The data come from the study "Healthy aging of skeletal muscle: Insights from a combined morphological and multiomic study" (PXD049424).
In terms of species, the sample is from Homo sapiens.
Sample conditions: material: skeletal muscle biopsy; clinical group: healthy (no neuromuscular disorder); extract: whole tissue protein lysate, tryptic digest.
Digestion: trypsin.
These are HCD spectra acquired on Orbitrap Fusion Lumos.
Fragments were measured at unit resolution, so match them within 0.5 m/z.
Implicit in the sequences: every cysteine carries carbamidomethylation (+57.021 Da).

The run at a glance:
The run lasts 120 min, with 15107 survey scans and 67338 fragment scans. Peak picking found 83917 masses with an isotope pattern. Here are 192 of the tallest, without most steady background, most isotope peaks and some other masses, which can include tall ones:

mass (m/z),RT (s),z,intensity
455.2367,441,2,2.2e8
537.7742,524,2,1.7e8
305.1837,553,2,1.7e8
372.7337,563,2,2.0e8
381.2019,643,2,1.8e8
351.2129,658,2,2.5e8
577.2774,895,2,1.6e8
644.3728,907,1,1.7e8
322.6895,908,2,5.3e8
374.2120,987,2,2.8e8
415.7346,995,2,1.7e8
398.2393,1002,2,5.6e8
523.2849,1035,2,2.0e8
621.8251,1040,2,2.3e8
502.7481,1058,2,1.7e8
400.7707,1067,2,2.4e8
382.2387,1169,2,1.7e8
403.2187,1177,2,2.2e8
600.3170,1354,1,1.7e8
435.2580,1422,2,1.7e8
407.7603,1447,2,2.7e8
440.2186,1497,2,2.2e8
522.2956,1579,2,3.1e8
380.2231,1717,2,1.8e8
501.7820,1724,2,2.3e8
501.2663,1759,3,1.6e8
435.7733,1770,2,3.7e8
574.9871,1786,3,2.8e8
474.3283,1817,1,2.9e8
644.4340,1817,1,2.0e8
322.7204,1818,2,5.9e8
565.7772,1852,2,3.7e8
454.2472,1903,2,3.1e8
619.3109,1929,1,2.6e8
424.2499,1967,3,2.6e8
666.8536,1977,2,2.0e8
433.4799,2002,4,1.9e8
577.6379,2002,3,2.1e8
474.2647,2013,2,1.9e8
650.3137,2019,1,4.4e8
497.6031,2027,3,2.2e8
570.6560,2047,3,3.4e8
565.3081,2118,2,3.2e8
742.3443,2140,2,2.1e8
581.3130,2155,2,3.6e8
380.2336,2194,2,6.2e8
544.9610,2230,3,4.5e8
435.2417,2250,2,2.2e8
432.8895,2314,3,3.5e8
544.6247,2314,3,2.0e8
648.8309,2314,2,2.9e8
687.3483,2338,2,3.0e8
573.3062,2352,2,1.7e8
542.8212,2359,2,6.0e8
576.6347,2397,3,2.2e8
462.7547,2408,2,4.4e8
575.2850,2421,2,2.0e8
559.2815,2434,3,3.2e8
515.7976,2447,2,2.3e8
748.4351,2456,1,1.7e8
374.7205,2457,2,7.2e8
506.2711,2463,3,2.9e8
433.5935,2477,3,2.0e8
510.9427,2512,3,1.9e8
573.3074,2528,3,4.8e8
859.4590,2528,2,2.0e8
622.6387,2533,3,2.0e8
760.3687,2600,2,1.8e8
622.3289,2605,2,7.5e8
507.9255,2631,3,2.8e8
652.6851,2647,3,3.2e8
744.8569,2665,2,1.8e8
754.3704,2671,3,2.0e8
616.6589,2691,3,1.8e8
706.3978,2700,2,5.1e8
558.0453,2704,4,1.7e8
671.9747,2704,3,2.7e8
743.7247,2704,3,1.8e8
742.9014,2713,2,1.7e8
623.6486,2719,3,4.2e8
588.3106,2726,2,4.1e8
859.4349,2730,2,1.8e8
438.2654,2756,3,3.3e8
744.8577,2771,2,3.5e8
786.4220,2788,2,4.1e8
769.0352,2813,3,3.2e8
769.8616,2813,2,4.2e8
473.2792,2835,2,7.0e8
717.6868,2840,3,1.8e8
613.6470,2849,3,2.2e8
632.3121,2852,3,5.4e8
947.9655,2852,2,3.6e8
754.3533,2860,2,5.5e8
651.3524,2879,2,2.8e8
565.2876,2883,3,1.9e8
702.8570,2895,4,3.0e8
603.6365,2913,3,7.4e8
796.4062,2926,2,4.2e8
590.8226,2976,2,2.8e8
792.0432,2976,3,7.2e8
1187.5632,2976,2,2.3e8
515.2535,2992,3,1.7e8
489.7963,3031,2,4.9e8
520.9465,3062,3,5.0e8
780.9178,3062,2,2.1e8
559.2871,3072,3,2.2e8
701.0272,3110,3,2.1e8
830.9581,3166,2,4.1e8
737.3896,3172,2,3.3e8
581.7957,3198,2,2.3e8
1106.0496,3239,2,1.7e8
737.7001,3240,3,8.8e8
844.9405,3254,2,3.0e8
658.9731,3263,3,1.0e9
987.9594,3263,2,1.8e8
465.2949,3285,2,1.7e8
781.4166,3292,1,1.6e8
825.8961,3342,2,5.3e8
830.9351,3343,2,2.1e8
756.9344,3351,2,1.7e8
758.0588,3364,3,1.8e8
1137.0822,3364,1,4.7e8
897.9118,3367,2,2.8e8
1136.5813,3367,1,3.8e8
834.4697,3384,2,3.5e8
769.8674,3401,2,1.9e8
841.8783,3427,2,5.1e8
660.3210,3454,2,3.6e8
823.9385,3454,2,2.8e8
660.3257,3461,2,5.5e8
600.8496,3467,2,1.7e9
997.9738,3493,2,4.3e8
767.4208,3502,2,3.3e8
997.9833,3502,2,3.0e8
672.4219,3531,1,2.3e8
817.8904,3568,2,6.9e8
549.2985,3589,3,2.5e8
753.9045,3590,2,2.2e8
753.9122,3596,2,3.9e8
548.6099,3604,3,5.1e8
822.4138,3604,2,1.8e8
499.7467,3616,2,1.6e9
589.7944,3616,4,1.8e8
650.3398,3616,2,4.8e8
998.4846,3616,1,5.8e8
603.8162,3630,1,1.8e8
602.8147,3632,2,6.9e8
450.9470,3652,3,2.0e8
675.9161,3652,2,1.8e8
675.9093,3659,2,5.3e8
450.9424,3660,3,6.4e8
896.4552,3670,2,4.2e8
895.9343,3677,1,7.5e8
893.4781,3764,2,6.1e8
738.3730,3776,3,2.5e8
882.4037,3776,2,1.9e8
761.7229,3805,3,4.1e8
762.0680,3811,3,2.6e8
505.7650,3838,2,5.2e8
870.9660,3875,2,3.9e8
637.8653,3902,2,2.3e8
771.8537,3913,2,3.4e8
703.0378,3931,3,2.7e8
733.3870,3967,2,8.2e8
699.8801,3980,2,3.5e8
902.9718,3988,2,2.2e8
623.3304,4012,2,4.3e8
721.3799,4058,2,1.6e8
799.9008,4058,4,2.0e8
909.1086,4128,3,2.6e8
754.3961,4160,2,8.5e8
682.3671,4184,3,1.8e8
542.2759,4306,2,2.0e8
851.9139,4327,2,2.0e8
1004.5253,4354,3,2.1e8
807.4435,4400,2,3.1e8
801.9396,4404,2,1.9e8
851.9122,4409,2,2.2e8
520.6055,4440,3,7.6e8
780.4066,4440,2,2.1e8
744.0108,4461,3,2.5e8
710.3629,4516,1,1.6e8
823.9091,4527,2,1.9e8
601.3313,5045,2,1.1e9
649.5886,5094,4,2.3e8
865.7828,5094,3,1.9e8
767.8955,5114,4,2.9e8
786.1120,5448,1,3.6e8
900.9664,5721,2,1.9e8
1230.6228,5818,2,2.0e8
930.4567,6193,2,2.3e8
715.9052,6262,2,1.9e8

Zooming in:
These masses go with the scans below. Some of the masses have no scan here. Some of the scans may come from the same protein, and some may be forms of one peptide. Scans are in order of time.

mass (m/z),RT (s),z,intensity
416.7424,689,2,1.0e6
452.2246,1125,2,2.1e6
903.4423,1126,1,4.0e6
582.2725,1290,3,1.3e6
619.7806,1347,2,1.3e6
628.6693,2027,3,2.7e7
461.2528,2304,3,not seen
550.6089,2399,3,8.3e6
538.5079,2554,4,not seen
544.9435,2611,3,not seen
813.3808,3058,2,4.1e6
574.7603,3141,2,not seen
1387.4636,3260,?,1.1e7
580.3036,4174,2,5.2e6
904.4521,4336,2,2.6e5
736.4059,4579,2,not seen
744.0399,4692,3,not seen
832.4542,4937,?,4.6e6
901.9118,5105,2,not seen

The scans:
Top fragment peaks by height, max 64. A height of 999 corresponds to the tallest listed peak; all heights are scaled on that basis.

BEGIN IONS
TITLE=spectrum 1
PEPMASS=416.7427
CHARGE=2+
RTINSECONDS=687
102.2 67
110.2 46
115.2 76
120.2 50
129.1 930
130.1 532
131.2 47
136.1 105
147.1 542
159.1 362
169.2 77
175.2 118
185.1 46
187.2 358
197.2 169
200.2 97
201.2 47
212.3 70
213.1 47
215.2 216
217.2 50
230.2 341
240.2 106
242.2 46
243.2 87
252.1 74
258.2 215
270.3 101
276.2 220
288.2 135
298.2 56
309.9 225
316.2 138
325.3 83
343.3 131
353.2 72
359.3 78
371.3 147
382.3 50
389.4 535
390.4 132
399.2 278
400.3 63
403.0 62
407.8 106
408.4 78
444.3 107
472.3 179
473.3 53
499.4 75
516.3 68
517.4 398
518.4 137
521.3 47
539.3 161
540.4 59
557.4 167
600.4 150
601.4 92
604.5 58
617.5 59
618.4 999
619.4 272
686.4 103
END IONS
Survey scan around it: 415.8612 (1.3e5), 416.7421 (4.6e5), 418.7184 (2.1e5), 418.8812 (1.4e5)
Peak assignments: 129.1 [y1-H2O], 147.1 [y1], 187.2 [a2], 197.2 [b2-H2O], 215.2 [b2], 258.2 [y2-H2O], 276.2 [y2], 288.2 [a3], 298.2 [b3-H2O], 309.9 [y5²⁺], 316.2 [b3], 359.3 [y6²⁺], 371.3 [y3-H2O], 389.4 [y3], 390.4 [y3 isotope], 407.8 [parent-H2O²⁺], 444.3 [b4], 499.4 [y4-H2O], 517.4 [y4], 518.4 [y4 isotope], 539.3 [b5-H2O], 557.4 [b5], 600.4 [y5-H2O], 618.4 [y5], 619.4 [y5 isotope], 686.4 [b6]
Candidates:
1. [+27.9949]-SVTKLEK | 85%
2. something else | 15%

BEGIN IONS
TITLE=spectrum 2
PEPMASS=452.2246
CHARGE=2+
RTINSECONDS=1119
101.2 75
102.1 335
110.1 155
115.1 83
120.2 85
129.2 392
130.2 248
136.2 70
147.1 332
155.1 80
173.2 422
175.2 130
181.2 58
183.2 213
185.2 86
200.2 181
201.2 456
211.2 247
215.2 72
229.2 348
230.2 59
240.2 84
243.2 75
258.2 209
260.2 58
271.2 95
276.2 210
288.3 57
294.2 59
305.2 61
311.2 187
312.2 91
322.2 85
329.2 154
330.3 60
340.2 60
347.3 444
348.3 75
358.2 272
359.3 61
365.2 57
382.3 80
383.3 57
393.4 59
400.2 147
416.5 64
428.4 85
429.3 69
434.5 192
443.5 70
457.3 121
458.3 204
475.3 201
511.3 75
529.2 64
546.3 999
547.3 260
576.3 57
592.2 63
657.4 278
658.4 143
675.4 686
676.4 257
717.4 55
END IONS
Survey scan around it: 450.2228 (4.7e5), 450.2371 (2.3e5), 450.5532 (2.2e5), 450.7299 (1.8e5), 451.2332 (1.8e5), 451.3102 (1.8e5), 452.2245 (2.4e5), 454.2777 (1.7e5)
Peak assignments: 129.2 [y1-H2O], 147.1 [y1], 201.2 [a2], 211.2 [b2-H2O], 229.2 [b2], 258.2 [y2-H2O], 276.2 [y2], 329.2 [y3-H2O or y6-H2O²⁺], 340.2 [b3-H2O], 347.3 [y3], 358.2 [b3], 359.3 [b3 isotope], 457.3 [y4-H2O], 458.3 [y4-NH3], 475.3 [y4], 546.3 [y5], 547.3 [y5 isotope], 657.4 [y6-H2O], 675.4 [y6], 676.4 [y6 isotope]
Candidates:
1. [+27.9949]-SLEAQAEK | 85%
2. something else | 15%

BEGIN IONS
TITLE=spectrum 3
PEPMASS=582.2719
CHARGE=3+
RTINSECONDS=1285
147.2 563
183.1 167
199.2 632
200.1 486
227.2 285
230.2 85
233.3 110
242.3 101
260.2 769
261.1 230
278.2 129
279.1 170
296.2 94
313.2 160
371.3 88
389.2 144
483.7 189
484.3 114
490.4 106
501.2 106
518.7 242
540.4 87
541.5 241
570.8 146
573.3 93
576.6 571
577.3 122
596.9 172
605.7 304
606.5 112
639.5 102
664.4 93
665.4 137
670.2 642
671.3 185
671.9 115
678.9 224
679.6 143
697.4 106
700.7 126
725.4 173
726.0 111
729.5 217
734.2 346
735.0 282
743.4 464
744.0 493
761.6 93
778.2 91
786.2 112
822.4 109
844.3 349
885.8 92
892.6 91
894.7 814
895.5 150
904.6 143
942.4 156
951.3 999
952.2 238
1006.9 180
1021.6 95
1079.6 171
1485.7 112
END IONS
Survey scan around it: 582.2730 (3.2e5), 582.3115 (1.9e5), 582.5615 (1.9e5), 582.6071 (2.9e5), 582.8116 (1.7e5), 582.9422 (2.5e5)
Peak assignments: 147.2 [y1], 242.3 [y2-H2O], 260.2 [y2], 279.1 [b2], 371.3 [y3-H2O], 389.2 [y3], 483.7 [y7²⁺ or y11-H2O³⁺], 576.6 [parent-H2O³⁺], 596.9 [y9-H2O²⁺], 605.7 [y9²⁺], 664.4 [b5], 670.2 [y10²⁺], 678.9 [b10²⁺], 734.2 [y11²⁺], 743.4 [b11²⁺], 1485.7 [b11]
Candidates:
1. [+27.9949]-YSQKEDRYEEEIK | 80%
2. YS[+27.9949]QKEDRYEEEIK | 10%
The doubt is over which residue is modified.

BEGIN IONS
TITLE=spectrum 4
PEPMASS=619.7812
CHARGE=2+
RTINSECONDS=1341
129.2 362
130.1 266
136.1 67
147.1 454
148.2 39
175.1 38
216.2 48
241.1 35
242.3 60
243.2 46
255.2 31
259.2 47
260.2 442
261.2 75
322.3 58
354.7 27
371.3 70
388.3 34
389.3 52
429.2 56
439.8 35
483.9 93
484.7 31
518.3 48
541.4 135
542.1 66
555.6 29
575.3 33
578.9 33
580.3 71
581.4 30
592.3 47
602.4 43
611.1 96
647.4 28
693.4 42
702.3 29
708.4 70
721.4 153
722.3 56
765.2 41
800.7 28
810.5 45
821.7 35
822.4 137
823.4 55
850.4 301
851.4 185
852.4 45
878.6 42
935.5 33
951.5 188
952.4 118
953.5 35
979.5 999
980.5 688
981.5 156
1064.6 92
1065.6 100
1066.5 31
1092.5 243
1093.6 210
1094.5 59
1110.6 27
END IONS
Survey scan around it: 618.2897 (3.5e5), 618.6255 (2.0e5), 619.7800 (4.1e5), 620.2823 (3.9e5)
Peak assignments: 129.2 [y1-H2O], 136.1 [Y immonium], 147.1 [y1], 242.3 [y2-H2O], 255.2 [b2-H2O], 260.2 [y2], 371.3 [y3-H2O], 389.3 [y3], 429.2 [b3], 483.9 [y7²⁺], 518.3 [y4], 541.4 [y8²⁺], 575.3 [b4-NH3], 592.3 [b4], 611.1 [parent-H2O²⁺], 647.4 [y5], 693.4 [a5], 721.4 [b5], 722.3 [b5 isotope], 810.5 [y6], 822.4 [a6], 850.4 [b6], 851.4 [b6 isotope], 951.5 [a7], 979.5 [b7], 980.5 [b7 isotope], 1064.6 [y8-NH3 or a8], 1092.5 [b8], 1093.6 [b8 isotope]
Candidates:
1. [+27.9949]-EDRYEEEIK | 80%
2. something else | 20%

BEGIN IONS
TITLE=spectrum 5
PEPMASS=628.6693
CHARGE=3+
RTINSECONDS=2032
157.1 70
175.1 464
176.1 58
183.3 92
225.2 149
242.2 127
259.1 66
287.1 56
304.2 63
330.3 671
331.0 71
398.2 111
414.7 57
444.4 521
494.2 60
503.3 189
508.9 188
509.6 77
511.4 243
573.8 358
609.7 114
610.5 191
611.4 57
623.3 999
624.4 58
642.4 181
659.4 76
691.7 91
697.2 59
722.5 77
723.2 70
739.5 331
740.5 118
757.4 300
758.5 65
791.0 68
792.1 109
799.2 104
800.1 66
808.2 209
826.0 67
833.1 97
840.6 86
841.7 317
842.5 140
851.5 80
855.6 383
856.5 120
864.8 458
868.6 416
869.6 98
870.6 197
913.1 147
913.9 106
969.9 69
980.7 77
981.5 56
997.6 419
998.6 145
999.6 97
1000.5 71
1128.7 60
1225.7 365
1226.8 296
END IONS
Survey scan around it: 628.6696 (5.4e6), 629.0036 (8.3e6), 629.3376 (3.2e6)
Peak assignments: 157.1 [y1-H2O], 175.1 [y1], 304.2 [y2], 330.3 [y5²⁺], 398.2 [b3], 444.4 [y7²⁺], 503.3 [y4], 508.9 [y8²⁺], 511.4 [b4], 573.8 [y9²⁺], 610.5 [b5], 611.4 [b5 isotope], 642.4 [y5-NH3], 659.4 [y5], 691.7 [b11²⁺], 722.5 [b6-NH3], 739.5 [b6], 740.5 [b6 isotope], 757.4 [y6-NH3], 758.5 [y6-NH3 isotope], 791.0 [b13²⁺], 808.2 [y13²⁺], 851.5 [b7-NH3], 855.6 [b14²⁺], 864.8 [y14²⁺], 868.6 [b7], 869.6 [b7 isotope], 997.6 [b8], 998.6 [b8 isotope], 1225.7 [b10], 1226.8 [b10 isotope]
Candidates:
1. RIQLVEEELDRAQER | 99%

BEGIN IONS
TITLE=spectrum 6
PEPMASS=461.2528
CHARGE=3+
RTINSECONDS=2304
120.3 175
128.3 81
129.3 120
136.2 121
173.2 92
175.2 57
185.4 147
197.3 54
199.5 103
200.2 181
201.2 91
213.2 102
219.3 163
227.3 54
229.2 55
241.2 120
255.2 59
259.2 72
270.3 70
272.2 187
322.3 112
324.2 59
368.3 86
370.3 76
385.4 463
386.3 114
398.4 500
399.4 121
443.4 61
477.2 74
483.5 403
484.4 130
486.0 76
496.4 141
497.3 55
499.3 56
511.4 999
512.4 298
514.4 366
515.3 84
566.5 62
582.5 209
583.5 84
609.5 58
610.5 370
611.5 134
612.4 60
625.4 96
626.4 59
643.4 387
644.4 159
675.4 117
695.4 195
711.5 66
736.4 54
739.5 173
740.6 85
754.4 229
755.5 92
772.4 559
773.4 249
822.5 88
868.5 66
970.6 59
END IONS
Relative to scan 5, the neutral mass is about 502.25 Da lighter. Recurring here: scan 5's b3, b4, b5, b6, b7 and y1. Moved by the same mass, divided by the ion's charge: that scan's y9²⁺ to 322.3 (y5²⁺ here).
Peak assignments: 129.3 [a1], 175.2 [y1], 255.2 [y2-NH3], 270.3 [b2], 272.2 [y2], 322.3 [y5²⁺], 368.3 [y3-NH3], 385.4 [y3], 386.3 [y3 isotope], 398.4 [b3], 399.4 [b3 isotope], 483.5 [a4], 496.4 [y4-H2O], 499.3 [b8²⁺], 511.4 [b4], 512.4 [b4 isotope], 514.4 [y4], 515.3 [y4 isotope], 610.5 [b5], 611.5 [b5 isotope], 625.4 [y5-H2O], 643.4 [y5], 644.4 [y5 isotope], 739.5 [b6], 740.6 [b6 isotope], 754.4 [y6-H2O], 755.5 [y6-H2O isotope], 772.4 [y6], 773.4 [y6 isotope], 868.5 [b7]
Candidates:
1. RIQLVEEELD[-18.0106]R | 90%

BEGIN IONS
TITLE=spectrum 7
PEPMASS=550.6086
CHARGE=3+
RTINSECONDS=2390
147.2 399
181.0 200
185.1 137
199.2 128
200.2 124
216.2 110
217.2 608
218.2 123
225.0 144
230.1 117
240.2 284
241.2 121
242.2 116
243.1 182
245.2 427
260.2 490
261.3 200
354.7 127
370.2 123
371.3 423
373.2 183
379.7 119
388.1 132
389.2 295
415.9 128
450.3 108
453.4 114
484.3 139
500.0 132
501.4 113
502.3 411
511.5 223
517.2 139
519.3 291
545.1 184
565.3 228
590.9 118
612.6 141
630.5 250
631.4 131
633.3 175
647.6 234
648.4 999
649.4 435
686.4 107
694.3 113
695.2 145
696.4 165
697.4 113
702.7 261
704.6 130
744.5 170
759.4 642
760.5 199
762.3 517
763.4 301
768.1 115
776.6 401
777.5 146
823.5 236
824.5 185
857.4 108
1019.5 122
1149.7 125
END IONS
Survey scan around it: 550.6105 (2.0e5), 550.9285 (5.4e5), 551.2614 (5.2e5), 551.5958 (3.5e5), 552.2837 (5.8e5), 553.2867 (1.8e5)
Peak assignments: 147.2 [y1], 217.2 [a2], 245.2 [b2], 260.2 [y2], 379.7 [y6²⁺], 484.3 [b4-H2O], 501.4 [y4], 502.3 [b4], 630.5 [y5], 686.4 [b11-H2O²⁺], 1019.5 [b8]
Candidates:
1. DEEKM[+15.9949]ELQEIQLK via the M+1 peak | 85%
2. something else | 15%

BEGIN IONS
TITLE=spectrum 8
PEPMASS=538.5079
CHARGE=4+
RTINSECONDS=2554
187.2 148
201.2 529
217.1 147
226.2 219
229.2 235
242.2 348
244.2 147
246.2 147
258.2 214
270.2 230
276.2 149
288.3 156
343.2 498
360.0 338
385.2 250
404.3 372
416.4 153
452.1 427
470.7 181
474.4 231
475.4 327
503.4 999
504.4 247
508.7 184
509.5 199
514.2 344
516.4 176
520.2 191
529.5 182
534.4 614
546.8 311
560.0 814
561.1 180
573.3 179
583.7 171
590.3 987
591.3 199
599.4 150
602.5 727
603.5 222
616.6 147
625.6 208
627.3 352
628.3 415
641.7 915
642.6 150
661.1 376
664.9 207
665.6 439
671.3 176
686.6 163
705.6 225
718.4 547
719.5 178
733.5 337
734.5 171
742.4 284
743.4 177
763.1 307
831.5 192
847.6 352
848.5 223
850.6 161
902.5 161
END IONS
Peak assignments: 258.2 [y2-H2O], 276.2 [y2], 288.3 [b3], 360.0 [y6²⁺], 385.2 [b4], 404.3 [y3], 416.4 [y7²⁺], 475.4 [y4], 514.2 [b5], 516.4 [y9²⁺], 534.4 [parent-H2O⁴⁺], 546.8 [y14³⁺], 560.0 [y10²⁺], 573.3 [y5-NH3], 590.3 [y5], 591.3 [y5 isotope], 625.6 [b11²⁺], 627.3 [b6], 641.7 [y11²⁺], 661.1 [b12²⁺], 705.6 [y12²⁺], 718.4 [y6], 719.5 [y6 isotope], 742.4 [b7], 743.4 [b7 isotope], 763.1 [y13²⁺], 831.5 [y7], 902.5 [y8]
Candidates:
1. GTED[-18.0106]ELDKYSEALKDAQEK | 40%
2. GT[-18.0106]EDELDKYSEALKDAQEK | 20%
3. GTEDELD[-18.0106]KYSEALKDAQEK | 10%
4. GTEDE[-18.0106]LDKYSEALKDAQEK | 10%
5. something else | 20%
The doubt is over which residue is modified.

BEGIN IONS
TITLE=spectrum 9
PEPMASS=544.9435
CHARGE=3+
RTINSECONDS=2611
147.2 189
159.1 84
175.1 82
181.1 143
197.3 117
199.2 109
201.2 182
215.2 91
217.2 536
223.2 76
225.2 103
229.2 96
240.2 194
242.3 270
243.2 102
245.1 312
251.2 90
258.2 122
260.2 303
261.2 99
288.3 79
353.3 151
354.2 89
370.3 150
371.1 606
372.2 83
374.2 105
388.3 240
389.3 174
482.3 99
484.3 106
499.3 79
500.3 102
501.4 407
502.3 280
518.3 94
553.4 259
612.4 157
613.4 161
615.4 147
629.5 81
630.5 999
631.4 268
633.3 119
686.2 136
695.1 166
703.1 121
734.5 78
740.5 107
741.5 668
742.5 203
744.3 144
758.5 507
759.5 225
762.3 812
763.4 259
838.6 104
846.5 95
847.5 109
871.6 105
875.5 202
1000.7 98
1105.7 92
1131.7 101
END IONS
Peak assignments: 147.2 [y1], 217.2 [a2], 242.3 [y2-H2O], 245.1 [b2], 251.2 [y4²⁺], 260.2 [y2], 370.3 [y3-H2O], 374.2 [b3], 388.3 [y3], 484.3 [b4-H2O or y4-NH3], 501.4 [y4], 612.4 [y5-H2O], 613.4 [y5-NH3], 630.5 [y5], 631.4 [y5 isotope], 633.3 [b5], 695.1 [y11²⁺], 740.5 [y6-H2O], 741.5 [y6-NH3], 742.5 [y6-NH3 isotope], 744.3 [b6-H2O or b12²⁺], 758.5 [y6], 762.3 [b6], 763.4 [b6 isotope], 871.6 [y7], 875.5 [b7], 1000.7 [y8], 1131.7 [y9]
Candidates:
1. DEEKMELQEIQLK | 50%
2. DEEKMEIQEIQLK | 50%
These differ only by I and L, which have the same mass.

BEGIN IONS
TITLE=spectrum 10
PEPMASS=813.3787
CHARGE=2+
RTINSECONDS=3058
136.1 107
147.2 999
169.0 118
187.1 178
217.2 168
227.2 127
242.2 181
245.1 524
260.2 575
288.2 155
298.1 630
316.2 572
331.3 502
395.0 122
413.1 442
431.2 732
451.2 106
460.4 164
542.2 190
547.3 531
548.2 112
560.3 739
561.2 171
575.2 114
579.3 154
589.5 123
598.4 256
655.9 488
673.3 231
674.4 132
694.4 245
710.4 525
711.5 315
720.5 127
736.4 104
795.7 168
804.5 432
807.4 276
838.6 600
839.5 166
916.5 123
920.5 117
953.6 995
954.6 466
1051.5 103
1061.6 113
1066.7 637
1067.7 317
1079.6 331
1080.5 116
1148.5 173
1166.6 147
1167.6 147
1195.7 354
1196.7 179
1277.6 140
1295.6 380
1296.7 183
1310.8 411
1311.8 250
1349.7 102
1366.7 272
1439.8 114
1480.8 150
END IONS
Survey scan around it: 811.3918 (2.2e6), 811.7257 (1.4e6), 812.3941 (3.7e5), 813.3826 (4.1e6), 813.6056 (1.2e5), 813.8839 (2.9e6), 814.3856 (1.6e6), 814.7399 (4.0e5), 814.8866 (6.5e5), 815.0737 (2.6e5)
Peak assignments: 136.1 [Y immonium], 147.2 [y1], 169.0 [b2-H2O], 187.1 [b2], 242.2 [y2-H2O], 260.2 [y2], 288.2 [a3], 316.2 [b3], 331.3 [y3], 413.1 [b4-H2O], 431.2 [b4], 460.4 [y4], 542.2 [b5-H2O], 547.3 [y5], 548.2 [y5 isotope], 560.3 [b5], 561.2 [b5 isotope], 589.5 [y10-H2O²⁺], 598.4 [y10²⁺], 655.9 [y11²⁺], 673.3 [b6], 674.4 [b6 isotope], 710.4 [y6], 711.5 [y6 isotope], 720.5 [y12²⁺], 804.5 [parent-H2O²⁺], 838.6 [y7], 839.5 [y7 isotope], 916.5 [b8], 953.6 [y8], 954.6 [y8 isotope], 1051.5 [a9], 1061.6 [b9-H2O], 1066.7 [y9], 1067.7 [y9 isotope], 1079.6 [b9], 1080.5 [b9 isotope], 1148.5 [b10-H2O], 1166.6 [b10], 1195.7 [y10], 1196.7 [y10 isotope], 1277.6 [b11-H2O], 1295.6 [b11], 1296.7 [b11 isotope], 1310.8 [y11], 1311.8 [y11 isotope], 1349.7 [b12-NH3], 1366.7 [b12], 1439.8 [y12]
Candidates:
1. [+27.9949]-GTEDELDKYSEALK | 80%
2. GT[+27.9949]EDELDKYSEALK | 5%
3. something else | 15%
The doubt is over which residue is modified.

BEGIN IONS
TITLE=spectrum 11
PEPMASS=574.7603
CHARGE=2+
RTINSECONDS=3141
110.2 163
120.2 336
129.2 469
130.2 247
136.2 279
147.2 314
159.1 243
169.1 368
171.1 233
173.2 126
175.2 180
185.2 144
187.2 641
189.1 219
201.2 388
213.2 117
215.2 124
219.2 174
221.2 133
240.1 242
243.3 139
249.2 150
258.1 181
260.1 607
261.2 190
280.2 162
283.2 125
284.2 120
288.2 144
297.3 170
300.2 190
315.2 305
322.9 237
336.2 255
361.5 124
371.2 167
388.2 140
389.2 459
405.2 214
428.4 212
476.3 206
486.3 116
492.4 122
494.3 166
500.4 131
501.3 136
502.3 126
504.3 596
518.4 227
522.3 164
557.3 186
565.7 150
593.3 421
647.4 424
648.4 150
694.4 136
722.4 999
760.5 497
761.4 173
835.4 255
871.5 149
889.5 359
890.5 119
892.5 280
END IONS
Peak assignments: 129.2 [y1-H2O], 147.2 [y1], 189.1 [b1], 243.3 [y2-NH3], 260.1 [b2], 371.2 [b3-H2O], 389.2 [b3], 500.4 [y4-H2O], 501.3 [y4-NH3], 518.4 [y4], 565.7 [parent-H2O²⁺], 647.4 [y5], 648.4 [y5 isotope], 760.5 [y6], 761.4 [y6 isotope], 889.5 [y7], 890.5 [y7 isotope]
Candidates:
1. [+27.9949]-CAELEEELK | 90%

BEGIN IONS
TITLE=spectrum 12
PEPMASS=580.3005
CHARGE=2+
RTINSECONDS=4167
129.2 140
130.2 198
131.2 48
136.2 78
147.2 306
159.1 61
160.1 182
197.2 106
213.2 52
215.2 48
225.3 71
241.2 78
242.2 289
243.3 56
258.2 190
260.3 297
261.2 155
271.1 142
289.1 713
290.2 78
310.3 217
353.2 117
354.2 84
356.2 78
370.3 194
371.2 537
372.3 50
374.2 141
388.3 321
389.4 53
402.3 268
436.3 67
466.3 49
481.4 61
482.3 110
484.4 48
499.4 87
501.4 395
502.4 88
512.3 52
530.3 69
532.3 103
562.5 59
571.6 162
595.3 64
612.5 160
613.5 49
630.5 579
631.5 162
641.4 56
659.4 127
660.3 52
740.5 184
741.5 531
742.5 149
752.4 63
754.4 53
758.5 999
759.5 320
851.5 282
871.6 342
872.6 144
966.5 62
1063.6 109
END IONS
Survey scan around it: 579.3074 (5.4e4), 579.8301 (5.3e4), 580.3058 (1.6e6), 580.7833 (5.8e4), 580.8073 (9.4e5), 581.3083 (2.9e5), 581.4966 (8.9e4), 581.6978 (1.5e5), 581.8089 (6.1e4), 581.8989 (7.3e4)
Peak assignments: 129.2 [y1-H2O], 130.2 [y1-NH3], 147.2 [y1], 160.1 [b1], 242.2 [y2-H2O], 260.3 [y2], 271.1 [b2-H2O], 289.1 [b2], 370.3 [y3-H2O], 374.2 [a3], 388.3 [y3], 389.4 [y3 isotope], 402.3 [b3], 436.3 [y7²⁺], 484.4 [y4-NH3], 501.4 [y4], 502.4 [y4 isotope], 512.3 [b4-H2O], 530.3 [b4], 571.6 [parent-H2O²⁺], 612.5 [y5-H2O], 630.5 [y5], 631.5 [y5 isotope], 641.4 [b5-H2O], 659.4 [b5], 660.3 [b5 isotope], 740.5 [y6-H2O], 741.5 [y6-NH3], 742.5 [y6-NH3 isotope], 754.4 [b6-H2O], 758.5 [y6], 759.5 [y6 isotope], 871.6 [y7], 872.6 [y7 isotope]
Candidates:
1. [+27.9949]-MELQEIQLK | 45%
2. [+27.9949]-MEIQEIQLK | 45%
These differ only by I and L, which have the same mass.

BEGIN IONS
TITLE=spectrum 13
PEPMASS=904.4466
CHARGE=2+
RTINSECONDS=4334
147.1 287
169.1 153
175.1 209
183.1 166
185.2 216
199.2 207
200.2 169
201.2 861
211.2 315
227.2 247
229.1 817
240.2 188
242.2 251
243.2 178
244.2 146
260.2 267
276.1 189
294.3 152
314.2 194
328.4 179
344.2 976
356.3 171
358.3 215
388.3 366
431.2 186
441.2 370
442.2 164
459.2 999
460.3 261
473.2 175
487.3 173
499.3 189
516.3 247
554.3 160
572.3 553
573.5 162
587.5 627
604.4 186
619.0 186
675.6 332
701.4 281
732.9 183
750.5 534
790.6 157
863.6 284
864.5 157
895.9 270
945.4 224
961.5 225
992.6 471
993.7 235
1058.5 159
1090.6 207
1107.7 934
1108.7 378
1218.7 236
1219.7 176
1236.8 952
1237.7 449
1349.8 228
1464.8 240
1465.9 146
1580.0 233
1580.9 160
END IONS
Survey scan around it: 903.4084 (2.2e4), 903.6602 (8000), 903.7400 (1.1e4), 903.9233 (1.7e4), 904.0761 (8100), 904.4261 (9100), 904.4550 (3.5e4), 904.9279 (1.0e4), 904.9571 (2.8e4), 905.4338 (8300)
Peak assignments: 147.1 [y1], 201.2 [a2], 211.2 [b2-H2O], 229.1 [b2], 242.2 [y2-H2O], 260.2 [y2], 344.2 [b3], 388.3 [y3], 431.2 [a4], 441.2 [b4-H2O], 459.2 [b4], 460.3 [b4 isotope], 499.3 [y4-NH3], 516.3 [y4], 554.3 [b5-H2O], 572.3 [b5], 587.5 [y5], 619.0 [y10²⁺], 675.6 [y11²⁺], 701.4 [b6], 732.9 [y12²⁺], 750.5 [y6], 790.6 [y13²⁺], 863.6 [y7], 864.5 [y7 isotope], 945.4 [b8], 992.6 [y8], 993.7 [y8 isotope], 1058.5 [b9], 1090.6 [y9-NH3], 1107.7 [y9], 1108.7 [y9 isotope], 1218.7 [y10-H2O], 1236.8 [y10], 1237.7 [y10 isotope], 1349.8 [y11], 1464.8 [y12], 1465.9 [y12 isotope]
Candidates:
1. [+27.9949]-SIDDLEDELYAQKLK | 85%
2. something else | 15%

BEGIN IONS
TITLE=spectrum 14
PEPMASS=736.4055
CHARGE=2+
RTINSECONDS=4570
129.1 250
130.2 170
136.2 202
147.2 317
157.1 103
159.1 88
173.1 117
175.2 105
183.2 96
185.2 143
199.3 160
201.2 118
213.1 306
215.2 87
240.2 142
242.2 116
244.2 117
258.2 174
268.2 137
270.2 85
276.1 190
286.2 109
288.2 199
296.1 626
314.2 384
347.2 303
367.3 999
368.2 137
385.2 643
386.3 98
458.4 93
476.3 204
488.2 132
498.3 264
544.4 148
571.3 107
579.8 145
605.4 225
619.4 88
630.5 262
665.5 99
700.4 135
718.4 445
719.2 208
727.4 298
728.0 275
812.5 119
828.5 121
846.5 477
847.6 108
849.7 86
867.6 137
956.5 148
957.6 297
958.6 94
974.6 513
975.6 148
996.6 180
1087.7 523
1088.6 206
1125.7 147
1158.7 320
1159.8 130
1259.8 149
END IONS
Peak assignments: 129.1 [y1-H2O], 147.2 [y1], 185.2 [a2], 213.1 [b2], 258.2 [y2-H2O], 276.1 [y2], 286.2 [a3], 296.1 [b3-H2O], 314.2 [b3], 347.2 [y3], 367.3 [b4-H2O], 368.2 [b4-H2O isotope], 385.2 [b4], 386.3 [b4 isotope], 476.3 [y4], 498.3 [b5], 544.4 [y9²⁺], 605.4 [y5], 630.5 [y11²⁺], 700.4 [y6-H2O], 718.4 [y6], 719.2 [y6 isotope], 727.4 [parent-H2O²⁺], 828.5 [y7-H2O], 846.5 [y7], 847.6 [y7 isotope], 867.6 [b8], 956.5 [y8-H2O], 957.6 [y8-NH3], 958.6 [y8-NH3 isotope], 974.6 [y8], 975.6 [y8 isotope], 996.6 [b9], 1087.7 [y9], 1088.6 [y9 isotope], 1125.7 [b10], 1158.7 [y10], 1159.8 [y10 isotope], 1259.8 [y11]
Candidates:
1. [+27.9949]-LATALQKLEEAEK | 90%

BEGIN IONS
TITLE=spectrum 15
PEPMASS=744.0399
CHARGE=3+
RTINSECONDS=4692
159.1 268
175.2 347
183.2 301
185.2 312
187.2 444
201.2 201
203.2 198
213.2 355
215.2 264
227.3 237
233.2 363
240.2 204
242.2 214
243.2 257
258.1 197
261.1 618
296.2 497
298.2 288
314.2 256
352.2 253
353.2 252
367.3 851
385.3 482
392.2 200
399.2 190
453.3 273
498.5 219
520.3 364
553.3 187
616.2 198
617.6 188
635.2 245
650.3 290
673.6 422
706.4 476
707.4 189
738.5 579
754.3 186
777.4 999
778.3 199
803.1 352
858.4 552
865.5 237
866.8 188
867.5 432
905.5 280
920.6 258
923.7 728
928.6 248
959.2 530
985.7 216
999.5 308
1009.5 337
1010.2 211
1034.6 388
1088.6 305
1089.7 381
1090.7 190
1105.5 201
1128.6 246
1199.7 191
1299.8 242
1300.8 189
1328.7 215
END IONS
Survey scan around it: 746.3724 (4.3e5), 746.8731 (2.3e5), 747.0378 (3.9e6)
Against scan 14, the neutral mass is about 758.30 Da heavier. The peaks in common include that scan's b2, b3, b4, b5 and b8. Shifted by that mass, divided by the ion's charge: that scan's y1 to 905.5 (y8 here), y2 to 1034.6 (y9 here), y3 to 1105.5 (y10 here), y9²⁺ to 923.7 (y16²⁺ here), y11²⁺ to 1009.5 (y18²⁺ here).
Peak assignments: 175.2 [y1], 185.2 [a2], 213.2 [b2], 296.2 [b3-H2O], 314.2 [b3], 367.3 [b4-H2O], 385.3 [b4], 453.3 [y8²⁺], 498.5 [b5], 520.3 [y4], 553.3 [y10²⁺], 616.2 [y16³⁺], 617.6 [y11²⁺], 635.2 [y5], 673.6 [y18³⁺ or y12-H2O²⁺], 706.4 [y6], 707.4 [y6 isotope], 777.4 [y7], 778.3 [y7 isotope], 803.1 [y14²⁺], 867.5 [b8], 905.5 [y8], 920.6 [b17²⁺], 923.7 [y16²⁺], 959.2 [y17²⁺], 1009.5 [y18²⁺], 1034.6 [y9], 1105.5 [y10]
Candidates:
1. [+27.9949]-LATALQKLEEAEKAADESER | 85%
2. something else | 15%

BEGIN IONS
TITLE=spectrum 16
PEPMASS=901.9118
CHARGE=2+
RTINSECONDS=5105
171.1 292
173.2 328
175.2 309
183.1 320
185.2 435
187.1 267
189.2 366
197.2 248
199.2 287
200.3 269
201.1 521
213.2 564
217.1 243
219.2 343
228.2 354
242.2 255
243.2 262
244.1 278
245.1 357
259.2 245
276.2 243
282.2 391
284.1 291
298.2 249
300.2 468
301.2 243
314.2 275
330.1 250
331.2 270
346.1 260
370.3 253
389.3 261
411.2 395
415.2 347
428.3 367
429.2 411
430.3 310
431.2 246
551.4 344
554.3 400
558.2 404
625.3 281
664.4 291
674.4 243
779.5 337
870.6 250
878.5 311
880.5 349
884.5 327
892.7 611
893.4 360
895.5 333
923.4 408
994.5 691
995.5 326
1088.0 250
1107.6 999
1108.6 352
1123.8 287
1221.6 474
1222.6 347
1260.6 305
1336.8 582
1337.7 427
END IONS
Peak assignments: 185.2 [a2], 213.2 [b2], 219.2 [y2], 282.2 [b3-H2O], 300.2 [b3], 411.2 [b4-H2O], 429.2 [b4], 554.3 [b10²⁺], 558.2 [b5], 880.5 [y8], 892.7 [parent-H2O²⁺], 923.4 [b8], 994.5 [b9], 995.5 [b9 isotope], 1107.6 [b10], 1108.6 [b10 isotope], 1221.6 [b11], 1222.6 [b11 isotope], 1336.8 [b12], 1337.7 [b12 isotope]
Candidates:
1. [+27.9949]-AISEELDHALNDM[+15.9949]TSI | 90%

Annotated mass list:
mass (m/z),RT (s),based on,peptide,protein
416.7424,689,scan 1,[+27.9949]-SVTKLEK,TPM1
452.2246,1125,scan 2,[+27.9949]-SLEAQAEK,TPM1 (or a close relative)
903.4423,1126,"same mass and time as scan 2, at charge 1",[+27.9949]-SLEAQAEK,TPM1 (or a close relative)
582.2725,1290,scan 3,[+27.9949]-YSQKEDRYEEEIK (site uncertain),TPM1
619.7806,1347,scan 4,[+27.9949]-EDRYEEEIK (uncertain),"TPM1, if the peptide is right"
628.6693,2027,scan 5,RIQLVEEELDRAQER,TPM1 (or a close relative)
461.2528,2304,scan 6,RIQLVEEELD[-18.0106]R,TPM1 (or a close relative)
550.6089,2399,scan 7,DEEKM[+15.9949]ELQEIQLK via the M+1 peak,TPM1 (or a close relative)
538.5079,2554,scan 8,GTED[-18.0106]ELDKYSEALKDAQEK (only a guess),"TPM1 (or a close relative), if the peptide is right"
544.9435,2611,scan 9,DEEKMELQEIQLK (I or L uncertain),TPM1 (or a close relative)
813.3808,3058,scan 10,[+27.9949]-GTEDELDKYSEALK (site uncertain),TPM1 (or a close relative)
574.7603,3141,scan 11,[+27.9949]-CAELEEELK,TPM1
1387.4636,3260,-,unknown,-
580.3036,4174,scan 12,[+27.9949]-MELQEIQLK (I or L uncertain),TPM1 (or a close relative)
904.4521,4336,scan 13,[+27.9949]-SIDDLEDELYAQKLK,TPM1
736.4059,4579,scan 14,[+27.9949]-LATALQKLEEAEK,TPM1 (or a close relative)
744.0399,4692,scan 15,[+27.9949]-LATALQKLEEAEKAADESER,TPM1 (or a close relative)
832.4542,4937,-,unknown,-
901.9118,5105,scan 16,[+27.9949]-AISEELDHALNDM[+15.9949]TSI,TPM1 (or a close relative)

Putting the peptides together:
- Scans 1, 2, 3, 5, 6, 7, 9, 10, 11, 12, 13, 14, 15 and 16: 13 peptides of Tropomyosin alpha-1 chain (TPM1, P09493). These scans cover residues 52-65, 91-125, 137-149, 190-198, 206-226, 245-266 and 269-284 of its 284 residues. 9 of the peptides could also come from a close relative. Scans 4 and 8 may belong here too.